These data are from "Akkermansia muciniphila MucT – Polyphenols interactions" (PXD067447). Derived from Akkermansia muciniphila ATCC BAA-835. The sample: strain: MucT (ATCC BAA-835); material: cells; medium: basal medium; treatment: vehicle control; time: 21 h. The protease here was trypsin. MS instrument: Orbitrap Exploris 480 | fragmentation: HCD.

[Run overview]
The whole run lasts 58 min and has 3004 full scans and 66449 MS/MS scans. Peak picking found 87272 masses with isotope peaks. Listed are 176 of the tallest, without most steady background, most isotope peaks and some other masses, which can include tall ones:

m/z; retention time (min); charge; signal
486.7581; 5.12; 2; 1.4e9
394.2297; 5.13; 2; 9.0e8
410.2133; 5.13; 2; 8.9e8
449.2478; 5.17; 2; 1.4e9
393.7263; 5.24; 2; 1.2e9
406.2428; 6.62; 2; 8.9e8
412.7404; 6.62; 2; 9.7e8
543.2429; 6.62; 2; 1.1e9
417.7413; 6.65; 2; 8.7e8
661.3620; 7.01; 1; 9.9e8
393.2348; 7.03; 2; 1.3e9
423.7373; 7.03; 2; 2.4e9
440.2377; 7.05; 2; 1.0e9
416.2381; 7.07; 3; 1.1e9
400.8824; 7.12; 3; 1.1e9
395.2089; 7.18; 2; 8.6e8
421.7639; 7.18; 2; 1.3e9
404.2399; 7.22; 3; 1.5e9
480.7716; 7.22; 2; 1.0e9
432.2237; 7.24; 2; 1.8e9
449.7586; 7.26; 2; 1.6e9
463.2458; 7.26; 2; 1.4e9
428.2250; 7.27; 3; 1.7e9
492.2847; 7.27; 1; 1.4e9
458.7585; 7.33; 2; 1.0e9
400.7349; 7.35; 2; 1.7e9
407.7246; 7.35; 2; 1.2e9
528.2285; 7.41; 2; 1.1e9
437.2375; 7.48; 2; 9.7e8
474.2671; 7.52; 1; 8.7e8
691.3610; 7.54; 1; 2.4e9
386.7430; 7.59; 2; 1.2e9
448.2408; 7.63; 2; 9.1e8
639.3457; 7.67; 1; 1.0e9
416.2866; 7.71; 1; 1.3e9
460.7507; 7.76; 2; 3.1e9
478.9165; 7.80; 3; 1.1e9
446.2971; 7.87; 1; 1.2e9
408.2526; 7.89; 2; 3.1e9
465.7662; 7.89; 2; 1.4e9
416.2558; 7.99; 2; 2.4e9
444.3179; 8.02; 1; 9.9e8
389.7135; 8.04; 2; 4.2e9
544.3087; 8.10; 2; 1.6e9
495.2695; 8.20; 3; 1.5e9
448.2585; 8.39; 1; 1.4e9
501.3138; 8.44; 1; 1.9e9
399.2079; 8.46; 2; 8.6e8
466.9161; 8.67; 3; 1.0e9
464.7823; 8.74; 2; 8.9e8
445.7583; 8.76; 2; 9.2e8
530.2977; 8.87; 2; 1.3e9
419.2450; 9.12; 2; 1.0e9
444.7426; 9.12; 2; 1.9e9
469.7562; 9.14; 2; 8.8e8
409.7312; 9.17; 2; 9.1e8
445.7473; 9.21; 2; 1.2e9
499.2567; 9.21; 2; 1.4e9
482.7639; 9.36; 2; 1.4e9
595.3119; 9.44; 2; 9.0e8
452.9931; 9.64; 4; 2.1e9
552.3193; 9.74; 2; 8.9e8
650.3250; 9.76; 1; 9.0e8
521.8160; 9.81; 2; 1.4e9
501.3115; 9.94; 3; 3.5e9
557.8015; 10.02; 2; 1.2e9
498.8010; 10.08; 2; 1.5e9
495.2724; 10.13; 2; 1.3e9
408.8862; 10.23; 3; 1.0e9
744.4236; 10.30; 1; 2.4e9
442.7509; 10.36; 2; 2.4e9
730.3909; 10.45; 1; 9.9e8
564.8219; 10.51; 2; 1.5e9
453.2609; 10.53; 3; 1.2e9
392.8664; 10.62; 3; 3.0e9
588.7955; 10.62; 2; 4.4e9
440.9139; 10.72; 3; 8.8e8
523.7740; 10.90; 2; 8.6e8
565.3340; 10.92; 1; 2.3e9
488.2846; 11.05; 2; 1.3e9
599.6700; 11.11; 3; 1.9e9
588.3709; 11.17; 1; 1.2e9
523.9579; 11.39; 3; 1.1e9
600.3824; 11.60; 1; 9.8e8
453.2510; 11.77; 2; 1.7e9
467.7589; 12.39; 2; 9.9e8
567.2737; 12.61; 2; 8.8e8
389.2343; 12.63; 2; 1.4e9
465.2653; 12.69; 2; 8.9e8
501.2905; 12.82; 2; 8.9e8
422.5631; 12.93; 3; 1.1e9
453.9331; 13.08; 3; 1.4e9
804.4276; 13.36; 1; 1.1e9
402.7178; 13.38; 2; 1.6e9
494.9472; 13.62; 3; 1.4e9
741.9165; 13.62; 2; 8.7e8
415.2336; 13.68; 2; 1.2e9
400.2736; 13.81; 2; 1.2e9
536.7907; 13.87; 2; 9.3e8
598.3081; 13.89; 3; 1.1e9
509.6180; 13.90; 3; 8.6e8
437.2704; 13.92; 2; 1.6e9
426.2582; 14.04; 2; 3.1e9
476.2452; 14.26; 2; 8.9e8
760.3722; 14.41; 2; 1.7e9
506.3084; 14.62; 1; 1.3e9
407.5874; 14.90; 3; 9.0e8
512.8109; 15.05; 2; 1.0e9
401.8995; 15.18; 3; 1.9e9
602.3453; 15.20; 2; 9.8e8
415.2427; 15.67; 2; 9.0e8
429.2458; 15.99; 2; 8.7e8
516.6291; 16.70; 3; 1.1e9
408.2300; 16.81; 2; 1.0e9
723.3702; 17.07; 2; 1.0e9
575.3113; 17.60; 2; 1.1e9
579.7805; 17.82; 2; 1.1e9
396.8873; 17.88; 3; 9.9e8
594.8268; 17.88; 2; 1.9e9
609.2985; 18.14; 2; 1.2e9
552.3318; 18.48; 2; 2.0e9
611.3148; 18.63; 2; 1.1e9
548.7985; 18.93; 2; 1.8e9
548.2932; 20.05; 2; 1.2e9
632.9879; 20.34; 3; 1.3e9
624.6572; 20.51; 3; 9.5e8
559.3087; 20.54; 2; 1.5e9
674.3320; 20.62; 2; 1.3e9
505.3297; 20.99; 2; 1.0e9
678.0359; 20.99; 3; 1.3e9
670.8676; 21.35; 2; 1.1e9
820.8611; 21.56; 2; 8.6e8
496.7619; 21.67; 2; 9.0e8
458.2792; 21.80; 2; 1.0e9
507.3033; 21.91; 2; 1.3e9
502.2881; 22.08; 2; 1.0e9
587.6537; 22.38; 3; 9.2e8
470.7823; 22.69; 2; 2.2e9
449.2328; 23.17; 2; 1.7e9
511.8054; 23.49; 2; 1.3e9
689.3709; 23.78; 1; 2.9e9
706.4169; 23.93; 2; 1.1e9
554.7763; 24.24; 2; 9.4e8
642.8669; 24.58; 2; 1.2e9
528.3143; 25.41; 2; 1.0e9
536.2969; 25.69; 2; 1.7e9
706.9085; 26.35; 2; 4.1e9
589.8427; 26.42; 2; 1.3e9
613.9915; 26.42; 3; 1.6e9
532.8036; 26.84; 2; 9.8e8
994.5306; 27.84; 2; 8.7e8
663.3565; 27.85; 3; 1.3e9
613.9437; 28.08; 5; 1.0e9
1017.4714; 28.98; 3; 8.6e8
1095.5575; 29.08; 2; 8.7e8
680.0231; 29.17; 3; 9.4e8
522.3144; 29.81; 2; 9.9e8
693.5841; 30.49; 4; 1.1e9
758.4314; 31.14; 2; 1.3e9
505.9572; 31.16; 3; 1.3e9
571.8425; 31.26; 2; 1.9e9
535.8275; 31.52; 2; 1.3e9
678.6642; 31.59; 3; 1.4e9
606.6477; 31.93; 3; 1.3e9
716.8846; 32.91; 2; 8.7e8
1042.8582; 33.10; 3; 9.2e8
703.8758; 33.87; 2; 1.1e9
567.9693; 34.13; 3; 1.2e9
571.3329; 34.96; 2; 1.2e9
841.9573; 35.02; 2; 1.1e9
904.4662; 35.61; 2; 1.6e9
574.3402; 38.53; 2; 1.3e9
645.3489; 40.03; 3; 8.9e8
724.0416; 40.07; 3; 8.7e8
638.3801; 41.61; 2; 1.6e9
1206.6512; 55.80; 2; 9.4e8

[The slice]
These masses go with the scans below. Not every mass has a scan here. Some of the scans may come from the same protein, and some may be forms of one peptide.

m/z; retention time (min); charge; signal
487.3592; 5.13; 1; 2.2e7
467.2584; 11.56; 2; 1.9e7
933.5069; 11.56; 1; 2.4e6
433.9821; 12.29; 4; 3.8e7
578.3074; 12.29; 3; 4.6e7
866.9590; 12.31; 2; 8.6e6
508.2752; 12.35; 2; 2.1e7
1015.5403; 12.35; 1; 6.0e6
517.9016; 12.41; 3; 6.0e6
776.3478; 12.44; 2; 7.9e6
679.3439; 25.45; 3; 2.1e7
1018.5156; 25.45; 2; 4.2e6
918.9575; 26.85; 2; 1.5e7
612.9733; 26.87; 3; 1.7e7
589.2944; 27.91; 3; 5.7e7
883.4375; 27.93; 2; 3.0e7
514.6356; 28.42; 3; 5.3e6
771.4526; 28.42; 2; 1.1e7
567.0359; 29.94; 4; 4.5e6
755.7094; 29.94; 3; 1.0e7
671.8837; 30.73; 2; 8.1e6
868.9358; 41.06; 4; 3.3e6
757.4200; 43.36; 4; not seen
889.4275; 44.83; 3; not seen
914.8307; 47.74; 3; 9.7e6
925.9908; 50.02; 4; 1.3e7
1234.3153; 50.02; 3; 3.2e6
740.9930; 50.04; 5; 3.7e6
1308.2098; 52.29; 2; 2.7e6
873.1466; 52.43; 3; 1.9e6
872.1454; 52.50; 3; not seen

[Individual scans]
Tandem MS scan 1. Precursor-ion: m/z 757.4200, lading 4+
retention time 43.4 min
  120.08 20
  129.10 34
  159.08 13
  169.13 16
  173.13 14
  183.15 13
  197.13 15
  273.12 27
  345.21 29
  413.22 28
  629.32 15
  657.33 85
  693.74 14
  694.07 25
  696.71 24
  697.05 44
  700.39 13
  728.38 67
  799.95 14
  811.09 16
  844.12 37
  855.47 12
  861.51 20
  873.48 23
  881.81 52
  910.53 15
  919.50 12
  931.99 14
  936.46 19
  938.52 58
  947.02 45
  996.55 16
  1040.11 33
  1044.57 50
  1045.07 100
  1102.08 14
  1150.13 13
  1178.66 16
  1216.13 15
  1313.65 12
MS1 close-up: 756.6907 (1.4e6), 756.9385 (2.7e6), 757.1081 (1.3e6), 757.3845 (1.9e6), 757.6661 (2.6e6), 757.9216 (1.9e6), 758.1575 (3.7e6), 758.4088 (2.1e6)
Interpretation: QRTWGVPLPVFFDENGKAVLDAALVRK (prob. 90%)
Source protein: Isoleucine--tRNA ligase (ileS, B2UM84)
Matched peaks: y19^2 = 1045.07, b6 = 728.38, b8 = 938.52, y17^2 = 947.02, y19^3 = 697.05, y1-H2O = 129.10, b7^2 = 413.22, y16^2 = 873.48, F immonium = 120.08, int(VP-CO) = 169.13, y18^2 = 996.55, a8 = 910.53, int(VP) = 197.13, b5 = 629.32, y15^2 = 799.95, a6 = 700.39

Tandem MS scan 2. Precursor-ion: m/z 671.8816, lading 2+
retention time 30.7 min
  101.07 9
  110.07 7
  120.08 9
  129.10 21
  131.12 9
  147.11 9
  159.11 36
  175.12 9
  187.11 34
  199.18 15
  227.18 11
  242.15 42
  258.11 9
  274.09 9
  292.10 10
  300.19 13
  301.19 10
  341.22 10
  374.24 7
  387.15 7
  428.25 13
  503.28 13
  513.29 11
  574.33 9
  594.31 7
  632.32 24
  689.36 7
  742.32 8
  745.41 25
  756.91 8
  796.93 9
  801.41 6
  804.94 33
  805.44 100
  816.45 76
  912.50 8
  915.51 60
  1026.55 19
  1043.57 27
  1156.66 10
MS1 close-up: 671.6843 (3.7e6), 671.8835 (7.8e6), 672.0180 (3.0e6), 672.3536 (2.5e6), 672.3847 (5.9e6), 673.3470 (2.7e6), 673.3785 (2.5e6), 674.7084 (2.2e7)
Interpretation: SVIQVAIEEQVK (prob. 99%)
Source protein: Isoleucine--tRNA ligase (ileS, B2UM84)
Matched peaks: y7 = 816.45, y8 = 915.51, int(IQ) = 242.15, a2 = 159.11, b2 = 187.11, y9 = 1043.57, y6 = 745.41, y5 = 632.32, y1-H2O = 129.10, y9-NH3 = 1026.55, y4 = 503.28, b4 = 428.25, b3 = 300.19, y9-H2O^2 = 513.29, int(VIQ) = 341.22, y10 = 1156.66, int(EQ) = 258.11, Q immonium = 101.07, y1 = 147.11, int(EEQ) = 387.15, y3 = 374.24

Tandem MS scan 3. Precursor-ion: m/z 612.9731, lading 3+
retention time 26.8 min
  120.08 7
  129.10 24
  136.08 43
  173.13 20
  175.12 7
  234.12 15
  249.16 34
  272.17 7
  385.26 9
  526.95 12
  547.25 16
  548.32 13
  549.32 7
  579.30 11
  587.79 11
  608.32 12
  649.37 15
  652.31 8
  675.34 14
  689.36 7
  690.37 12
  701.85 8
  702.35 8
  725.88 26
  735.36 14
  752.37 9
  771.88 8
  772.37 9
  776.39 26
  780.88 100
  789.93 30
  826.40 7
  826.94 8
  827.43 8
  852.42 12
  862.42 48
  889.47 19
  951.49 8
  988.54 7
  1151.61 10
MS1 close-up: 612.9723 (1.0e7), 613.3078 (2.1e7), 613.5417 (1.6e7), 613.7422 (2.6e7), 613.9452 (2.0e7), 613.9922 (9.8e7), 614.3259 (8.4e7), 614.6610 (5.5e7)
Interpretation: IYGTVEARPDWC[Propionamide]ISR (prob. 70%)
Source protein: Isoleucine--tRNA ligase (ileS, B2UM84), if the peptide is right
Matched peaks: y13^2 = 780.88, y14^2 = 862.42, Y immonium = 136.08, a2 = 249.16, y5 = 735.36, y9^2 = 587.79, y12^2 = 752.37, y13-NH3^2 = 772.37, y10^2 = 652.31, y11^2 13C = 702.35, y11^2 = 701.85, y13-H2O^2 = 771.88, y1 = 175.12

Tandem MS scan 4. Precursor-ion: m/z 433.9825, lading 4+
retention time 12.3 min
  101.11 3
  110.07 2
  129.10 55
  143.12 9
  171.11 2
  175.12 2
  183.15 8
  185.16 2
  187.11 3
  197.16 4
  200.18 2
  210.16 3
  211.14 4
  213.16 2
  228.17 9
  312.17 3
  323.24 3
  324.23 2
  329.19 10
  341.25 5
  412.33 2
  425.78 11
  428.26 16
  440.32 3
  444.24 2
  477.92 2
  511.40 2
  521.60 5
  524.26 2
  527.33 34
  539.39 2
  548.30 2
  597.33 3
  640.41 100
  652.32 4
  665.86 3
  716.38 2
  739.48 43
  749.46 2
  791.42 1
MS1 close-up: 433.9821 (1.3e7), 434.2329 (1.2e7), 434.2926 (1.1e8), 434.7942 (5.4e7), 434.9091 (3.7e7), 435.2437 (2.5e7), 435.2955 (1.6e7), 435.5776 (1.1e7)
Interpretation: AVMTHGFVVDKDTGKK (prob. 90%)
Source protein: Isoleucine--tRNA ligase (ileS, B2UM84)
Matched peaks: y1-H2O = 129.10, a2 = 143.12, y14^3 = 521.60, K immonium = 101.11, y12^2 = 665.86, y11^2 = 597.33, b2 = 171.11, y12^3 = 444.24, y13^3 = 477.92, y13^2 = 716.38, y5 = 548.30, H immonium = 110.07, y7 = 791.42
Looks chimeric with: KVIVVPGR (2+), giving y1 = 175.12, b2 = 228.17, y3 = 329.19, b3 = 341.25, y4 = 428.26, b4 = 440.32, y5 = 527.33, b5 = 539.39, y6 = 640.41, y7 = 739.48

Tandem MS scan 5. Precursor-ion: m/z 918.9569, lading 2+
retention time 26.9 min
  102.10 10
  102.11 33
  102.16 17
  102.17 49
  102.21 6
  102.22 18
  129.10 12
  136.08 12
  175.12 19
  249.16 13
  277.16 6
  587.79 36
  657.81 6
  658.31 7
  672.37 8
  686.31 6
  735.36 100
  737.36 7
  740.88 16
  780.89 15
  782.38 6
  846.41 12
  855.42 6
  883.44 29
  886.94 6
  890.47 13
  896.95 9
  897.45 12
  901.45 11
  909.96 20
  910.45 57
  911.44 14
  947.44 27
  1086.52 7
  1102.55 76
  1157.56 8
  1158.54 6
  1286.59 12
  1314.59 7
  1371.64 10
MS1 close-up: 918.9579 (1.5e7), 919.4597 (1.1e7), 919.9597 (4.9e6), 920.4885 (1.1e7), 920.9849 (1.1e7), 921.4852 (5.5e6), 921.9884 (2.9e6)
Interpretation: IYGTVEARPDWC[Propionamide]ISR (prob. 35%)
Source protein: Isoleucine--tRNA ligase (ileS, B2UM84), if the peptide is right
Matched peaks: y5 = 735.36, b10 = 1102.55, prec-NH3^2 = 910.45, y9^2 = 587.79, y7 = 947.44, prec-H2O^2 = 909.96, y1 = 175.12, y13^2 = 780.89, a2 = 249.16, b8 = 890.47, y10-NH3 = 1286.59, Y immonium = 136.08, y9-NH3 = 1157.56, y8-NH3 = 1086.52, b2 = 277.16

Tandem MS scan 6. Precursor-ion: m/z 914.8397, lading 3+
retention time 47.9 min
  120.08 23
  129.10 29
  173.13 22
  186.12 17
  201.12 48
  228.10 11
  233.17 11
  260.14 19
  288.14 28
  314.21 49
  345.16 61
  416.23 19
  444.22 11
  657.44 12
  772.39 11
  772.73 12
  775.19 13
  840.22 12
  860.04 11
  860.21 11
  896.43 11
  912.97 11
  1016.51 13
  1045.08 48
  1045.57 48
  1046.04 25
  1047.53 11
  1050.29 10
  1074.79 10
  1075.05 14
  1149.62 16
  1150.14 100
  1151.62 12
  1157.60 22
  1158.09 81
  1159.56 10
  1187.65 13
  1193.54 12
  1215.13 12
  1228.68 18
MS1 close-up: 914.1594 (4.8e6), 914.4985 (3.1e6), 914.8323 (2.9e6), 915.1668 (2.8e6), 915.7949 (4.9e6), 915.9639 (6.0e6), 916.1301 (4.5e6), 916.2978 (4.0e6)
Compared with scan 1, the neutral mass is about 284.15 Da lighter. Shared peaks include that scan's y19^2. Shifted by that mass: scan 1's b5 to 345.16 (b3 here), b6 to 444.22 (b4 here).
Interpretation: TWGVPLPVFFDENGKAVLDAALVRK (prob. 60%)
Source protein: Isoleucine--tRNA ligase (ileS, B2UM84), if the peptide is right
Matched peaks: y21^2 = 1150.14, b3 = 345.16, y19^2 = 1045.08, y1-H2O = 129.10, b2 = 288.14, F immonium = 120.08, a4 = 416.23, a2 = 260.14, y6 = 657.44, b4 = 444.22

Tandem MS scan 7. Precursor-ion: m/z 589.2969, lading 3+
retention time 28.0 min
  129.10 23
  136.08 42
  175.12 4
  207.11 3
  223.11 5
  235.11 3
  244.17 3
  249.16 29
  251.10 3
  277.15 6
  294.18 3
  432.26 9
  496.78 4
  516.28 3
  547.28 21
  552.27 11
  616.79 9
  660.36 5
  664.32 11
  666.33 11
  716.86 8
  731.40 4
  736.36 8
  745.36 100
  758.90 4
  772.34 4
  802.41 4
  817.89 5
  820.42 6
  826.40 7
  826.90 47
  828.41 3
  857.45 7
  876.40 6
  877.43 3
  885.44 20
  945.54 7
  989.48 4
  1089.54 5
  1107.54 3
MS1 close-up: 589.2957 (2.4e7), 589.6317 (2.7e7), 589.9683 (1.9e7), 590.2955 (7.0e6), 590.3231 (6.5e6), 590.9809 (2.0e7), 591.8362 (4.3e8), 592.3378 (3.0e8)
Interpretation: IYGTVEARPDWCISR (prob. 99%)
Source protein: Isoleucine--tRNA ligase (ileS, B2UM84)
Matched peaks: y13^2 = 745.36, y14^2 = 826.90, Y immonium = 136.08, a2 = 249.16, y5 = 664.32, y11^2 = 666.33, y9^2 = 552.27, y10^2 = 616.79, y13-H2O^2 = 736.36, y12^2 = 716.86, b2 = 277.15, y7 = 876.40, y14-H2O^2 = 817.89, y1 = 175.12, b5-H2O = 516.28

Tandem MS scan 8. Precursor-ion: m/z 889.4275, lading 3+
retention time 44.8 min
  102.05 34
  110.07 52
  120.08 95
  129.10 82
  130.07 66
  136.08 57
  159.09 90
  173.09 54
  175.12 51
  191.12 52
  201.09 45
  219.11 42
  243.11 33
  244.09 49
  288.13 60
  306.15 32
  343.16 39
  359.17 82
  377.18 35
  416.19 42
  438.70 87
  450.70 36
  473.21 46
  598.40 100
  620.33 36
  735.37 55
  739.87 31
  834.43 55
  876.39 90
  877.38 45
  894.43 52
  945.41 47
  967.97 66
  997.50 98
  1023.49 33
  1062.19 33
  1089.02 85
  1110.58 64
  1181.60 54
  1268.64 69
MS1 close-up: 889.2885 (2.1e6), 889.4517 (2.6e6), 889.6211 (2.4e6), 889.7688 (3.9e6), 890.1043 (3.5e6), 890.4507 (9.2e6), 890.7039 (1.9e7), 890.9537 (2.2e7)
Interpretation: AFSAINQFCTSDLSALYVDTTKDR (prob. 99%)
Source protein: Isoleucine--tRNA ligase (ileS, B2UM84)
Matched peaks: y8 = 997.50, F immonium = 120.08, y19^2 = 1089.02, b4-H2O = 359.17, y11 = 1268.64, y17^2 = 967.97, y9 = 1110.58, b3-H2O = 288.13, Y immonium = 136.08, y6 = 735.37, y7 = 834.43, y10 = 1181.60, y16^2 = 894.43, a2 = 191.12, y1 = 175.12, b2 = 219.11, y5 = 620.33, b4 = 377.18, int(NQ) = 243.11, y18-NH3^2 = 1023.49, b3 = 306.15

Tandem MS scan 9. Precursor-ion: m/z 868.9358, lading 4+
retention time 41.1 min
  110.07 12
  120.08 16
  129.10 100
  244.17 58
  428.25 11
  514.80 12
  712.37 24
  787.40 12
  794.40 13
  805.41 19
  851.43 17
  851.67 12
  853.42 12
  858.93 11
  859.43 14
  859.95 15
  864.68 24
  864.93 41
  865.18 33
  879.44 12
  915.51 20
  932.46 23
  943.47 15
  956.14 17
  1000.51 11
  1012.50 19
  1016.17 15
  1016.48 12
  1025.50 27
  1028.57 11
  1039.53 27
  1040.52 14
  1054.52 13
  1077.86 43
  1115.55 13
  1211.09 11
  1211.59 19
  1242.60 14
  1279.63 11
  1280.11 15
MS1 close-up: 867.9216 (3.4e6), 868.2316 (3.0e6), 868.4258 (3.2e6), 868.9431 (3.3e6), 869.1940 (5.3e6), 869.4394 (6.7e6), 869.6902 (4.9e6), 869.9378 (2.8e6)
Interpretation: KIADMVEKHGSNIWFELSDEDLCERLGLPK (prob. 90%)
Source protein: Isoleucine--tRNA ligase (ileS, B2UM84)
Matched peaks: y1-H2O = 129.10, y2 = 244.17, y28^3 = 1077.86, prec-NH3^4 13C = 864.93, prec-NH3^4 13C2 = 865.18, y17^2 = 1025.50, b13^2 = 712.37, prec-NH3^4 = 864.68, y16^2 = 932.46, b8 = 915.51, y21^2 13C = 1211.59, b14^2 = 805.41, F immonium = 120.08, b16^2 = 943.47, y15^2 13C = 859.43, y14^2 = 794.40, y29^3 = 1115.55, b22^3 = 853.42, y9^2 = 514.80, b7 = 787.40, H immonium = 110.07, b4 = 428.25, b22^2 = 1279.63, y21^2 = 1211.09, y15^2 = 858.93

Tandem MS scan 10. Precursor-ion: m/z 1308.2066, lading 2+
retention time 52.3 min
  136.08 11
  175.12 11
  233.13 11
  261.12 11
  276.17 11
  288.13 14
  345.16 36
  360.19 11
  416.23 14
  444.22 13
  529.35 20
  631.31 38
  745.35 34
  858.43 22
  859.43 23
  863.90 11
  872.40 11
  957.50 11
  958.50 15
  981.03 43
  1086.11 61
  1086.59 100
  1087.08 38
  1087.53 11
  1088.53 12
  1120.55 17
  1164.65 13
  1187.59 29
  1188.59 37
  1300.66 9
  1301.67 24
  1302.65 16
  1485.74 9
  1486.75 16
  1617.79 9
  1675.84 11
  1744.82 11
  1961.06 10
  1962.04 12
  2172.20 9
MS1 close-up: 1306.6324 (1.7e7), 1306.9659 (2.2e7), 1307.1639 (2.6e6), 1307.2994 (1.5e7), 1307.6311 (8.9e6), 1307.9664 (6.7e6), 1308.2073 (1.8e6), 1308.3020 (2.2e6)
Interpretation: TWGVPLPVFFDEDGKAVLDAALVR (prob. 65%); alternatively TWGVPLPVFFDENGKAVLDAALVR isolated at M+1 (prob. 25%)
The evidence is split between these peptides.
Source protein: Isoleucine--tRNA ligase (ileS, B2UM84) (or a close relative), if the peptide is right
Matched peaks (best match): y20^2 = 1086.59, b3 = 345.16, y5 = 529.35, a4 = 416.23, b2 = 288.13, b4 = 444.22, y22^2 = 1164.65, y18 = 1962.04, y1 = 175.12, y20 = 2172.20

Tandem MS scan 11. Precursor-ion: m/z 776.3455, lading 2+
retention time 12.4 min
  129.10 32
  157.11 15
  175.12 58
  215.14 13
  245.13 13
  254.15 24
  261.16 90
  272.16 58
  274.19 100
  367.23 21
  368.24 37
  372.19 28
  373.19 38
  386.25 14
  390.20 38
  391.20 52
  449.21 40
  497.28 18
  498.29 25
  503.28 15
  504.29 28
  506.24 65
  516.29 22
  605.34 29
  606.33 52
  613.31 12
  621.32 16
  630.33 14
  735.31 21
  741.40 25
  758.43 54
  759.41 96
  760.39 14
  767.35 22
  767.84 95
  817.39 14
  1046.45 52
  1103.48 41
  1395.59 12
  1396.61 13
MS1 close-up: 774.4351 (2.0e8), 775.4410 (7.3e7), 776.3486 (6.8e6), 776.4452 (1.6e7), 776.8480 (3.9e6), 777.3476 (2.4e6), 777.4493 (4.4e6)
Interpretation: RYEPAAEGGDVCER (prob. 90%)
Source protein: Isoleucine--tRNA ligase (ileS, B2UM84)
Matched peaks: prec-NH3^2 = 767.84, y4 = 506.24, y1 = 175.12, b10 = 1046.45, y11 = 1103.48, b3 = 449.21, prec-H2O^2 = 767.35, y7 = 735.31, y1-H2O = 157.11, b7 = 817.39, y13 = 1395.59

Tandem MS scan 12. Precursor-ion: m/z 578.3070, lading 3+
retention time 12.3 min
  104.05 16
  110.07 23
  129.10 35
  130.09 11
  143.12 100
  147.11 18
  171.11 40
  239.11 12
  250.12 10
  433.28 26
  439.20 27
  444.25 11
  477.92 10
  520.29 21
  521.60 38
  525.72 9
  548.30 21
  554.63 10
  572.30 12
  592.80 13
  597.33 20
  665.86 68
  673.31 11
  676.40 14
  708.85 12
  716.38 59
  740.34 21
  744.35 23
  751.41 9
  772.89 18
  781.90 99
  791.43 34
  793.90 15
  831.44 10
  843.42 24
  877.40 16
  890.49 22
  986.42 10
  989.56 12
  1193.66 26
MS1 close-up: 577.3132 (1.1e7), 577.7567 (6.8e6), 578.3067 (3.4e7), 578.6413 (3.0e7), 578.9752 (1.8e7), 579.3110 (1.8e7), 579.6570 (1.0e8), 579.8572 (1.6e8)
Same neutral mass as scan 4, at another charge and at about the same time. Recurring here: that scan's b2, y5, y7, y11^2, y12^2, y13^2, y13^3 and y14^3.
Interpretation: AVMTHGFVVDKDTGKK (prob. 99%)
Source protein: Isoleucine--tRNA ligase (ileS, B2UM84)
Matched peaks: a2 = 143.12, y14^2 = 781.90, y12^2 = 665.86, y13^2 = 716.38, b2 = 171.11, y14^3 = 521.60, y1-H2O = 129.10, y7 = 791.43, y11 = 1193.66, y4 = 433.28, b8 = 843.42, b7 = 744.35, H immonium = 110.07, y8 = 890.49, y5 = 548.30, y11^2 = 597.33, y14-H2O^2 = 772.89, y1 = 147.11, M immonium = 104.05, b15^2 = 793.90, y6 = 676.40, y9 = 989.56, int(TH) = 239.11, prec-H2O^3 = 572.30, y1-NH3 = 130.09, y15^3 = 554.63, y13^3 = 477.92, y15^2 = 831.44

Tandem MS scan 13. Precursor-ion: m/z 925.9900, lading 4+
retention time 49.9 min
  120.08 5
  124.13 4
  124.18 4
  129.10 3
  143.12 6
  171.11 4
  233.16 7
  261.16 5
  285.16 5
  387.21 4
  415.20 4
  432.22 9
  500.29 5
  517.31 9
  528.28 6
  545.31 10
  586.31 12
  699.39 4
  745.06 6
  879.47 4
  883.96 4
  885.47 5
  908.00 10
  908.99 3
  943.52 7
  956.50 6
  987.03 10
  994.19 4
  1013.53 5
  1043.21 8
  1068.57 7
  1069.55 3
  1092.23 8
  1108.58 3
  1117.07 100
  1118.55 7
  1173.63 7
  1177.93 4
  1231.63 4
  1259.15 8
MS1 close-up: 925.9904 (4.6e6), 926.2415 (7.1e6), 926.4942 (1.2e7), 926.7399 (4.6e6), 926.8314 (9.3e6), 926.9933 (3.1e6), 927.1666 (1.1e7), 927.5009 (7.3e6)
Interpretation: AVEQFFISMDKLRPQALEEIDKVQWLPAWGR (prob. 90%)
Source protein: Isoleucine--tRNA ligase (ileS, B2UM84)
Matched peaks: b19^2 = 1117.07, y5 = 586.31, y18^2 = 1068.57, int(FI-CO) = 233.16, a2 = 143.12, y8 = 1013.53, y7 = 885.47, F immonium = 120.08, int(FI) = 261.16, b2 = 171.11, y6 = 699.39

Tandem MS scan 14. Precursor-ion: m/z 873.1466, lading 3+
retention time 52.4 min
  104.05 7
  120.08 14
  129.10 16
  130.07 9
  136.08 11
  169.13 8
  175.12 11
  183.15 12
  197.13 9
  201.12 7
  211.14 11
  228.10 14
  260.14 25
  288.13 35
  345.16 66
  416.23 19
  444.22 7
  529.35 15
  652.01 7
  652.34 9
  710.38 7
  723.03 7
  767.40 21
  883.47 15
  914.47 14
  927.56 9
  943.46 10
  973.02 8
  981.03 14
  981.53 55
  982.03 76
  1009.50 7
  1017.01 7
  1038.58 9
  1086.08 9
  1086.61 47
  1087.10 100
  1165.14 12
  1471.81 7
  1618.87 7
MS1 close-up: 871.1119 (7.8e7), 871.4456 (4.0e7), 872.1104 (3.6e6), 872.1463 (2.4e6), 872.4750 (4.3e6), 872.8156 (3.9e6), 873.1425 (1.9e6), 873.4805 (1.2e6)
Interpretation: TWGVPLPVFFDEDGKAVLDAALVR isolated at M+2 (prob. 90%)
Source protein: Isoleucine--tRNA ligase (ileS, B2UM84) (or a close relative)
Matched peaks: y18^2 13C = 982.03, b3 = 345.16, y18^2 = 981.53, b2 = 288.13, a2 = 260.14, a4 = 416.23, y5 = 529.35, F immonium = 120.08, y1 = 175.12, y9 = 927.56, b4 = 444.22

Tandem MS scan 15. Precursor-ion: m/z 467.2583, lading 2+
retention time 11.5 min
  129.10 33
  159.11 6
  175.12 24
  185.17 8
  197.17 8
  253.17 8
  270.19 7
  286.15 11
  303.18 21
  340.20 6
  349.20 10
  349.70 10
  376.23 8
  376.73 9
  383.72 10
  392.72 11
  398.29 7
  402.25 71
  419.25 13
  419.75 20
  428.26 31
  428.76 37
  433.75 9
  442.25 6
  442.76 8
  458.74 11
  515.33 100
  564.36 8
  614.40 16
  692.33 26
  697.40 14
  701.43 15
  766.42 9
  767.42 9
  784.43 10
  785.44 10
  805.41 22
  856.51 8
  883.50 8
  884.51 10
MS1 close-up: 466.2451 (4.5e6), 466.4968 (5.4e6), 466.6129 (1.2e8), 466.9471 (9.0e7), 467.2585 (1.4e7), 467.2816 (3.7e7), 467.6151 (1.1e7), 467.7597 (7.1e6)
Interpretation: KIADMVEK (prob. 90%)
Source protein: Isoleucine--tRNA ligase (ileS, B2UM84)
Matched peaks: y1-H2O = 129.10, b4 = 428.26, y6 = 692.33, y7 = 805.41, prec-NH3^2 = 458.74
Looks chimeric with: LRKPSDSVIVQR (3+), giving y1 = 175.12, b2 = 270.19, y2 = 303.18, b3 = 398.29, y3 = 402.25, y4 = 515.33, y5 = 614.40, b6 = 697.40, y6 = 701.43, b7 = 784.43, b8 = 883.50

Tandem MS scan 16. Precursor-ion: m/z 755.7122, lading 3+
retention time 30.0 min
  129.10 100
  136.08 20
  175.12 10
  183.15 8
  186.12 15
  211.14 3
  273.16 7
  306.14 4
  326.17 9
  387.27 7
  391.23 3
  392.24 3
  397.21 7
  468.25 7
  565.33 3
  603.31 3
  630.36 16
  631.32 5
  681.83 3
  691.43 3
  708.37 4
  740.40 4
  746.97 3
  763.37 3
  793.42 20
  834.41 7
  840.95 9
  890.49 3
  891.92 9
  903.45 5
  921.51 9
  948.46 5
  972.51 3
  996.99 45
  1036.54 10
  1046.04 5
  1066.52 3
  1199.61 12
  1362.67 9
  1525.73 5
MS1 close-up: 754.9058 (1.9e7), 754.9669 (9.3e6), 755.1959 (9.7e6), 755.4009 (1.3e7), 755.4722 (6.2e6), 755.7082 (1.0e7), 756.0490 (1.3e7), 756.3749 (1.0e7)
Interpretation: SGKPIDAAYYYDKYGADIVR (prob. 99%)
Source protein: Isoleucine--tRNA ligase (ileS, B2UM84)
Matched peaks: y17^2 = 996.99, y7 = 793.42, Y immonium = 136.08, y6 = 630.36, int(GK) = 186.12, y10 = 1199.61, y1 = 175.12, y9 = 1036.54, y11 = 1362.67, int(PID) = 326.17, y15^2 = 891.92, y8 = 921.51, int(PI-CO) = 183.15, int(PIDAA) = 468.25, int(PIDA) = 397.21, b3 = 273.16, y3 = 387.27, y14^2 = 834.41, y16^2 = 948.46, y12 = 1525.73, b9 = 903.45, b8 = 740.40, int(AAY) = 306.14, y12^2 = 763.37, y11^2 = 681.83, int(PI) = 211.14, b10 = 1066.52

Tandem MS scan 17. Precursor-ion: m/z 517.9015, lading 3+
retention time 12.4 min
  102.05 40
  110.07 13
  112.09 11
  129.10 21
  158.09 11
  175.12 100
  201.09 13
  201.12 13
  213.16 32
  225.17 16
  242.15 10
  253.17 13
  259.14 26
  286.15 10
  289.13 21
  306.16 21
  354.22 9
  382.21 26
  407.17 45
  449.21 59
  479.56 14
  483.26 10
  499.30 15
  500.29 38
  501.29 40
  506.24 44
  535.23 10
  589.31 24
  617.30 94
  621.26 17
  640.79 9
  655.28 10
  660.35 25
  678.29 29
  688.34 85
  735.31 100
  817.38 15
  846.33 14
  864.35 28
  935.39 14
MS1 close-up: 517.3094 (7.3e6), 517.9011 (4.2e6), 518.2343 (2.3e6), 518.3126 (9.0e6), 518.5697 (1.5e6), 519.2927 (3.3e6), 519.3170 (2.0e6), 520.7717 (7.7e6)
The same neutral mass as scan 11, at another charge and at about the same time. Recurring here: that scan's b3, b7, y1, y4 and y7.
Interpretation: RYEPAAEGGDVCER (prob. 99%)
Source protein: Isoleucine--tRNA ligase (ileS, B2UM84)
Matched peaks: y1 = 175.12, y7 = 735.31, b5 = 617.30, b6 = 688.34, b3 = 449.21, y3 = 407.17, y4 = 506.24, E immonium = 102.05, y6 = 678.29, y8 = 864.35, a6 = 660.35, a5 = 589.31, y5 = 621.26, b7 = 817.38, y9 = 935.39, y8-H2O = 846.33, int(AE) = 201.09, y1-NH3 = 158.09, R-NH3 immonium = 112.09, y2-H2O = 286.15

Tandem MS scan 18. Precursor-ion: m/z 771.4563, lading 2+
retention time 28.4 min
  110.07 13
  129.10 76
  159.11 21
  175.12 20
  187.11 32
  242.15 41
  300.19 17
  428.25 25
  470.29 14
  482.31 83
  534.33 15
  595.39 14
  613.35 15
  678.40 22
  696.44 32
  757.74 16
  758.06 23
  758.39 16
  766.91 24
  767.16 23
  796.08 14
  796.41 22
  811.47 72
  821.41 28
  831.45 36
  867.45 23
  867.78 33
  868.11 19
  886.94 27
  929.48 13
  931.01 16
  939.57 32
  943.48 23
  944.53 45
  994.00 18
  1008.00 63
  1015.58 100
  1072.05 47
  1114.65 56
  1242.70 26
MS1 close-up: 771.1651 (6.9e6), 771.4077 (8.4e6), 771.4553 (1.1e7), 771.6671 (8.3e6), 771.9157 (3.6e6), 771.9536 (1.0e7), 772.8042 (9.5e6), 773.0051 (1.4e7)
Relative to scan 2, this peptide measures about 199.15 Da heavier. Recurring here: scan 2's b2, b3 and b4. Moved by the same mass: that scan's y5 to 831.45 (y7 here), y7 to 1015.58 (y9 here), y8 to 1114.65 (y10 here), y9 to 1242.70 (y11 here).
Interpretation: SVIQVAIEEQVKAK (prob. 90%)
Source protein: Isoleucine--tRNA ligase (ileS, B2UM84)
Matched peaks: y9 = 1015.58, y1-H2O = 129.10, y10 = 1114.65, y8 = 944.53, y7 = 831.45, b2 = 187.11, y11 = 1242.70, b4 = 428.25, y12^2 = 678.40, a2 = 159.11, b3 = 300.19, y11-NH3^2 = 613.35

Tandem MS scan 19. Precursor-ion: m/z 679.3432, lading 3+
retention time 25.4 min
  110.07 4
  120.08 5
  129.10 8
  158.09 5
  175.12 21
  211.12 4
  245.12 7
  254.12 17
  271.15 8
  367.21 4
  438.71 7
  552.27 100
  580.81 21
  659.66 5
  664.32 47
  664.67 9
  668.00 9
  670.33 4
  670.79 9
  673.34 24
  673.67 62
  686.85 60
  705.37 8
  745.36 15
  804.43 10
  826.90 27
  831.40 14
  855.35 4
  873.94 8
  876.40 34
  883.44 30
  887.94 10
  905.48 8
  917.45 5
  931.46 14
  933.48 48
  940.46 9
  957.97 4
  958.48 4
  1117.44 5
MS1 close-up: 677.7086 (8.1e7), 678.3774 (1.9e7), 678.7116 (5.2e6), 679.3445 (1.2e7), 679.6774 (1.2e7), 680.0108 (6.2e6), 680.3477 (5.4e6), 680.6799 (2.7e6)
Relative to scan 7, this peptide measures about 270.14 Da heavier. Recurring here: that scan's y1, y5, y7, y9^2, y13^2 and y14^2.
Interpretation: NRIYGTVEARPDWCISR (prob. 99%)
Source protein: Isoleucine--tRNA ligase (ileS, B2UM84)
Matched peaks: y9^2 = 552.27, prec-NH3^3 = 673.67, b12^2 = 686.85, b8 = 933.48, y5 = 664.32, y7 = 876.40, y15^2 = 883.44, y14^2 = 826.90, prec-H2O^3 = 673.34, y1 = 175.12, b10^2 = 580.81, b2-NH3 = 254.12, y13^2 = 745.36, b14^2 = 831.40, b16^2 = 931.46, b7 = 804.43, b15^2 = 887.94, a8 = 905.48, b2 = 271.15, b6 = 705.37, y2-NH3 = 245.12, y7^2 = 438.71, y1-NH3 = 158.09, b3-NH3 = 367.21

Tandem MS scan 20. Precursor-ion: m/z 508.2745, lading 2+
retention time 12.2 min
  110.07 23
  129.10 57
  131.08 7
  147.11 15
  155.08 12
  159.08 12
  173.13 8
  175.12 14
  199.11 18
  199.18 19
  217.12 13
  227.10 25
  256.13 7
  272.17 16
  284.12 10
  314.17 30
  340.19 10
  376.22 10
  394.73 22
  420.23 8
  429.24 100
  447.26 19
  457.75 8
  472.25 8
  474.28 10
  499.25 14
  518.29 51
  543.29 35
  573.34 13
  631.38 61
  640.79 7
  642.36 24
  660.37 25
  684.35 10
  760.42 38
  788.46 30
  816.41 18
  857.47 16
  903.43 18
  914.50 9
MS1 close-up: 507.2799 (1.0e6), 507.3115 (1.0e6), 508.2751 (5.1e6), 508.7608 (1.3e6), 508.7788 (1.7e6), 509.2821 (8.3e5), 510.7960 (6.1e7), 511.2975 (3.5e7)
Interpretation: TGPELAASAAK (prob. 99%)
Source protein: Isoleucine--tRNA ligase (ileS, B2UM84)
Matched peaks: y9^2 = 429.24, y7 = 631.38, y1-H2O = 129.10, y6 = 518.29, y8 = 760.42, int(ELA) = 314.17, int(PE) = 227.10, y5 = 447.26, int(PE-CO) = 199.11, y9 = 857.47, y1 = 147.11, b2 = 159.08, int(GP) = 155.08, y4 = 376.22, int(PEL) = 340.19, int(GPE) = 284.12, y10 = 914.50, y9-H2O^2 = 420.23, y10^2 = 457.75, a2 = 131.08, b3 = 256.13

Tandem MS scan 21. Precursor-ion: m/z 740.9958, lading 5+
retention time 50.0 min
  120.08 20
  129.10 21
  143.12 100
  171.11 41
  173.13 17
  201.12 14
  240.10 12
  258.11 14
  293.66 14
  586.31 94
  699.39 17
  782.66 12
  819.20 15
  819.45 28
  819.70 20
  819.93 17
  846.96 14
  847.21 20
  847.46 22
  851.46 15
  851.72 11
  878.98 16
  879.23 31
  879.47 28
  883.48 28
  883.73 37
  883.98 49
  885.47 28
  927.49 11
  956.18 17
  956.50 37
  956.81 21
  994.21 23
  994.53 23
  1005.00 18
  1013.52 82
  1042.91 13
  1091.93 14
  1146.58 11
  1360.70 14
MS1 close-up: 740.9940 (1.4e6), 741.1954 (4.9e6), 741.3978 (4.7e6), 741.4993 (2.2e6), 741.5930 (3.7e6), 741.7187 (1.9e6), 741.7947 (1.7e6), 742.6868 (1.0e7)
Same neutral mass as scan 13, at another charge and at about the same time. Recurring here: scan 13's b2, y5, y6 and y7.
Interpretation: AVEQFFISMDKLRPQALEEIDKVQWLPAWGR (prob. 90%)
Source protein: Isoleucine--tRNA ligase (ileS, B2UM84)
Matched peaks: a2 = 143.12, y5 = 586.31, b2 = 171.11, y22^3 = 883.48, y7 = 885.47, F immonium = 120.08, y24^3 = 956.18, int(IS-CO) = 173.13, y6 = 699.39, int(EQ) = 258.11, int(IS) = 201.12, y5^2 = 293.66, int(EQ-H2O) = 240.10

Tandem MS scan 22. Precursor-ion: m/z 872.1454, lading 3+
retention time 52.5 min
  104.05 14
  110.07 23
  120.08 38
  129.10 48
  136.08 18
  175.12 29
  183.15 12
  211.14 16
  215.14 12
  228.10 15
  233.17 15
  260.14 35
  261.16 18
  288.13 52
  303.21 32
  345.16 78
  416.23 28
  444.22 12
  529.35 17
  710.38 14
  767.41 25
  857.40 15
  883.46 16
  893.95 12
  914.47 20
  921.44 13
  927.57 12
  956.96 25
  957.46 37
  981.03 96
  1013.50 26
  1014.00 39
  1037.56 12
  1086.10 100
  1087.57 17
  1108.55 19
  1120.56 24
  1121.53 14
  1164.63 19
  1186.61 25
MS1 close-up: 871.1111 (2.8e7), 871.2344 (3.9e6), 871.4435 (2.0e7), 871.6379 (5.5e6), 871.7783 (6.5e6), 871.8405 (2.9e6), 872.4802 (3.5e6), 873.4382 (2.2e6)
Interpretation: TWGVPLPVFFDENGKAVLDAALVR (prob. 90%)
Source protein: Isoleucine--tRNA ligase (ileS, B2UM84)
Matched peaks: y20^2 = 1086.10, y18^2 = 981.03, b3 = 345.16, b2 = 288.13, F immonium = 120.08, a2 = 260.14, y1 = 175.12, a4 = 416.23, y5 = 529.35, int(PL) = 211.14, y19^2 = 1037.56, int(PL-CO) = 183.15, y9 = 927.57, b4 = 444.22

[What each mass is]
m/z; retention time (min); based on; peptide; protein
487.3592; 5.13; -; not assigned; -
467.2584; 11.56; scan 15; KIADMVEK; ileS
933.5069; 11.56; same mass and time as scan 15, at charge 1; KIADMVEK; ileS
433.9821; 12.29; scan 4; AVMTHGFVVDKDTGKK; ileS
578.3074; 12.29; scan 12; AVMTHGFVVDKDTGKK; ileS
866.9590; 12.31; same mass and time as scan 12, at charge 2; AVMTHGFVVDKDTGKK; ileS
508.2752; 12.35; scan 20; TGPELAASAAK; ileS
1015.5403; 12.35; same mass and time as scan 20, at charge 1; TGPELAASAAK; ileS
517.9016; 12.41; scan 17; RYEPAAEGGDVCER; ileS
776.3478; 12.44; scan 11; RYEPAAEGGDVCER; ileS
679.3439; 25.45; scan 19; NRIYGTVEARPDWCISR; ileS
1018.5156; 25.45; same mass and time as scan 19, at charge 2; NRIYGTVEARPDWCISR; ileS
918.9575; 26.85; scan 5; IYGTVEARPDWC[Propionamide]ISR (only a guess); ileS, if the peptide is right
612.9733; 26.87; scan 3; IYGTVEARPDWC[Propionamide]ISR (uncertain); ileS, if the peptide is right
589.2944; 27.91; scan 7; IYGTVEARPDWCISR; ileS
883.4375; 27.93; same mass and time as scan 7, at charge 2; IYGTVEARPDWCISR; ileS
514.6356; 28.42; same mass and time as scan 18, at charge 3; SVIQVAIEEQVKAK; ileS
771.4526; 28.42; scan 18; SVIQVAIEEQVKAK; ileS
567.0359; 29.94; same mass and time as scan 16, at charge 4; SGKPIDAAYYYDKYGADIVR; ileS
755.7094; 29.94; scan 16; SGKPIDAAYYYDKYGADIVR; ileS
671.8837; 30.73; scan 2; SVIQVAIEEQVK; ileS
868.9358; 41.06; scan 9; KIADMVEKHGSNIWFELSDEDLCERLGLPK; ileS
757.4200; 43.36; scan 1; QRTWGVPLPVFFDENGKAVLDAALVRK; ileS
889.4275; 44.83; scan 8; AFSAINQFCTSDLSALYVDTTKDR; ileS
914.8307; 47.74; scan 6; TWGVPLPVFFDENGKAVLDAALVRK (uncertain); ileS, if the peptide is right
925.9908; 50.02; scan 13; AVEQFFISMDKLRPQALEEIDKVQWLPAWGR; ileS
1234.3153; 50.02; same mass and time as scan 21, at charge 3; AVEQFFISMDKLRPQALEEIDKVQWLPAWGR; ileS
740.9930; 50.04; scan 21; AVEQFFISMDKLRPQALEEIDKVQWLPAWGR; ileS
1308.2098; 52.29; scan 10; TWGVPLPVFFDEDGKAVLDAALVR (uncertain); ileS (or a close relative), if the peptide is right
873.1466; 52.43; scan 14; TWGVPLPVFFDEDGKAVLDAALVR isolated at M+2; ileS (or a close relative)
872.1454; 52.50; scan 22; TWGVPLPVFFDENGKAVLDAALVR; ileS

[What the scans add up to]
- Scans 1, 2, 4, 7, 8, 9, 11, 12, 13, 14, 15, 16, 17, 18, 19, 20, 21 and 22: 15 peptides of Isoleucine--tRNA ligase (ileS, B2UM84). These scans cover residues 414-517, 582-597, 605-624, 709-732, 811-824, 869-879 and 890-903 of its 909 residues. 1 of the peptides could also come from a close relative. Scans 3, 5, 6 and 10 may belong here too.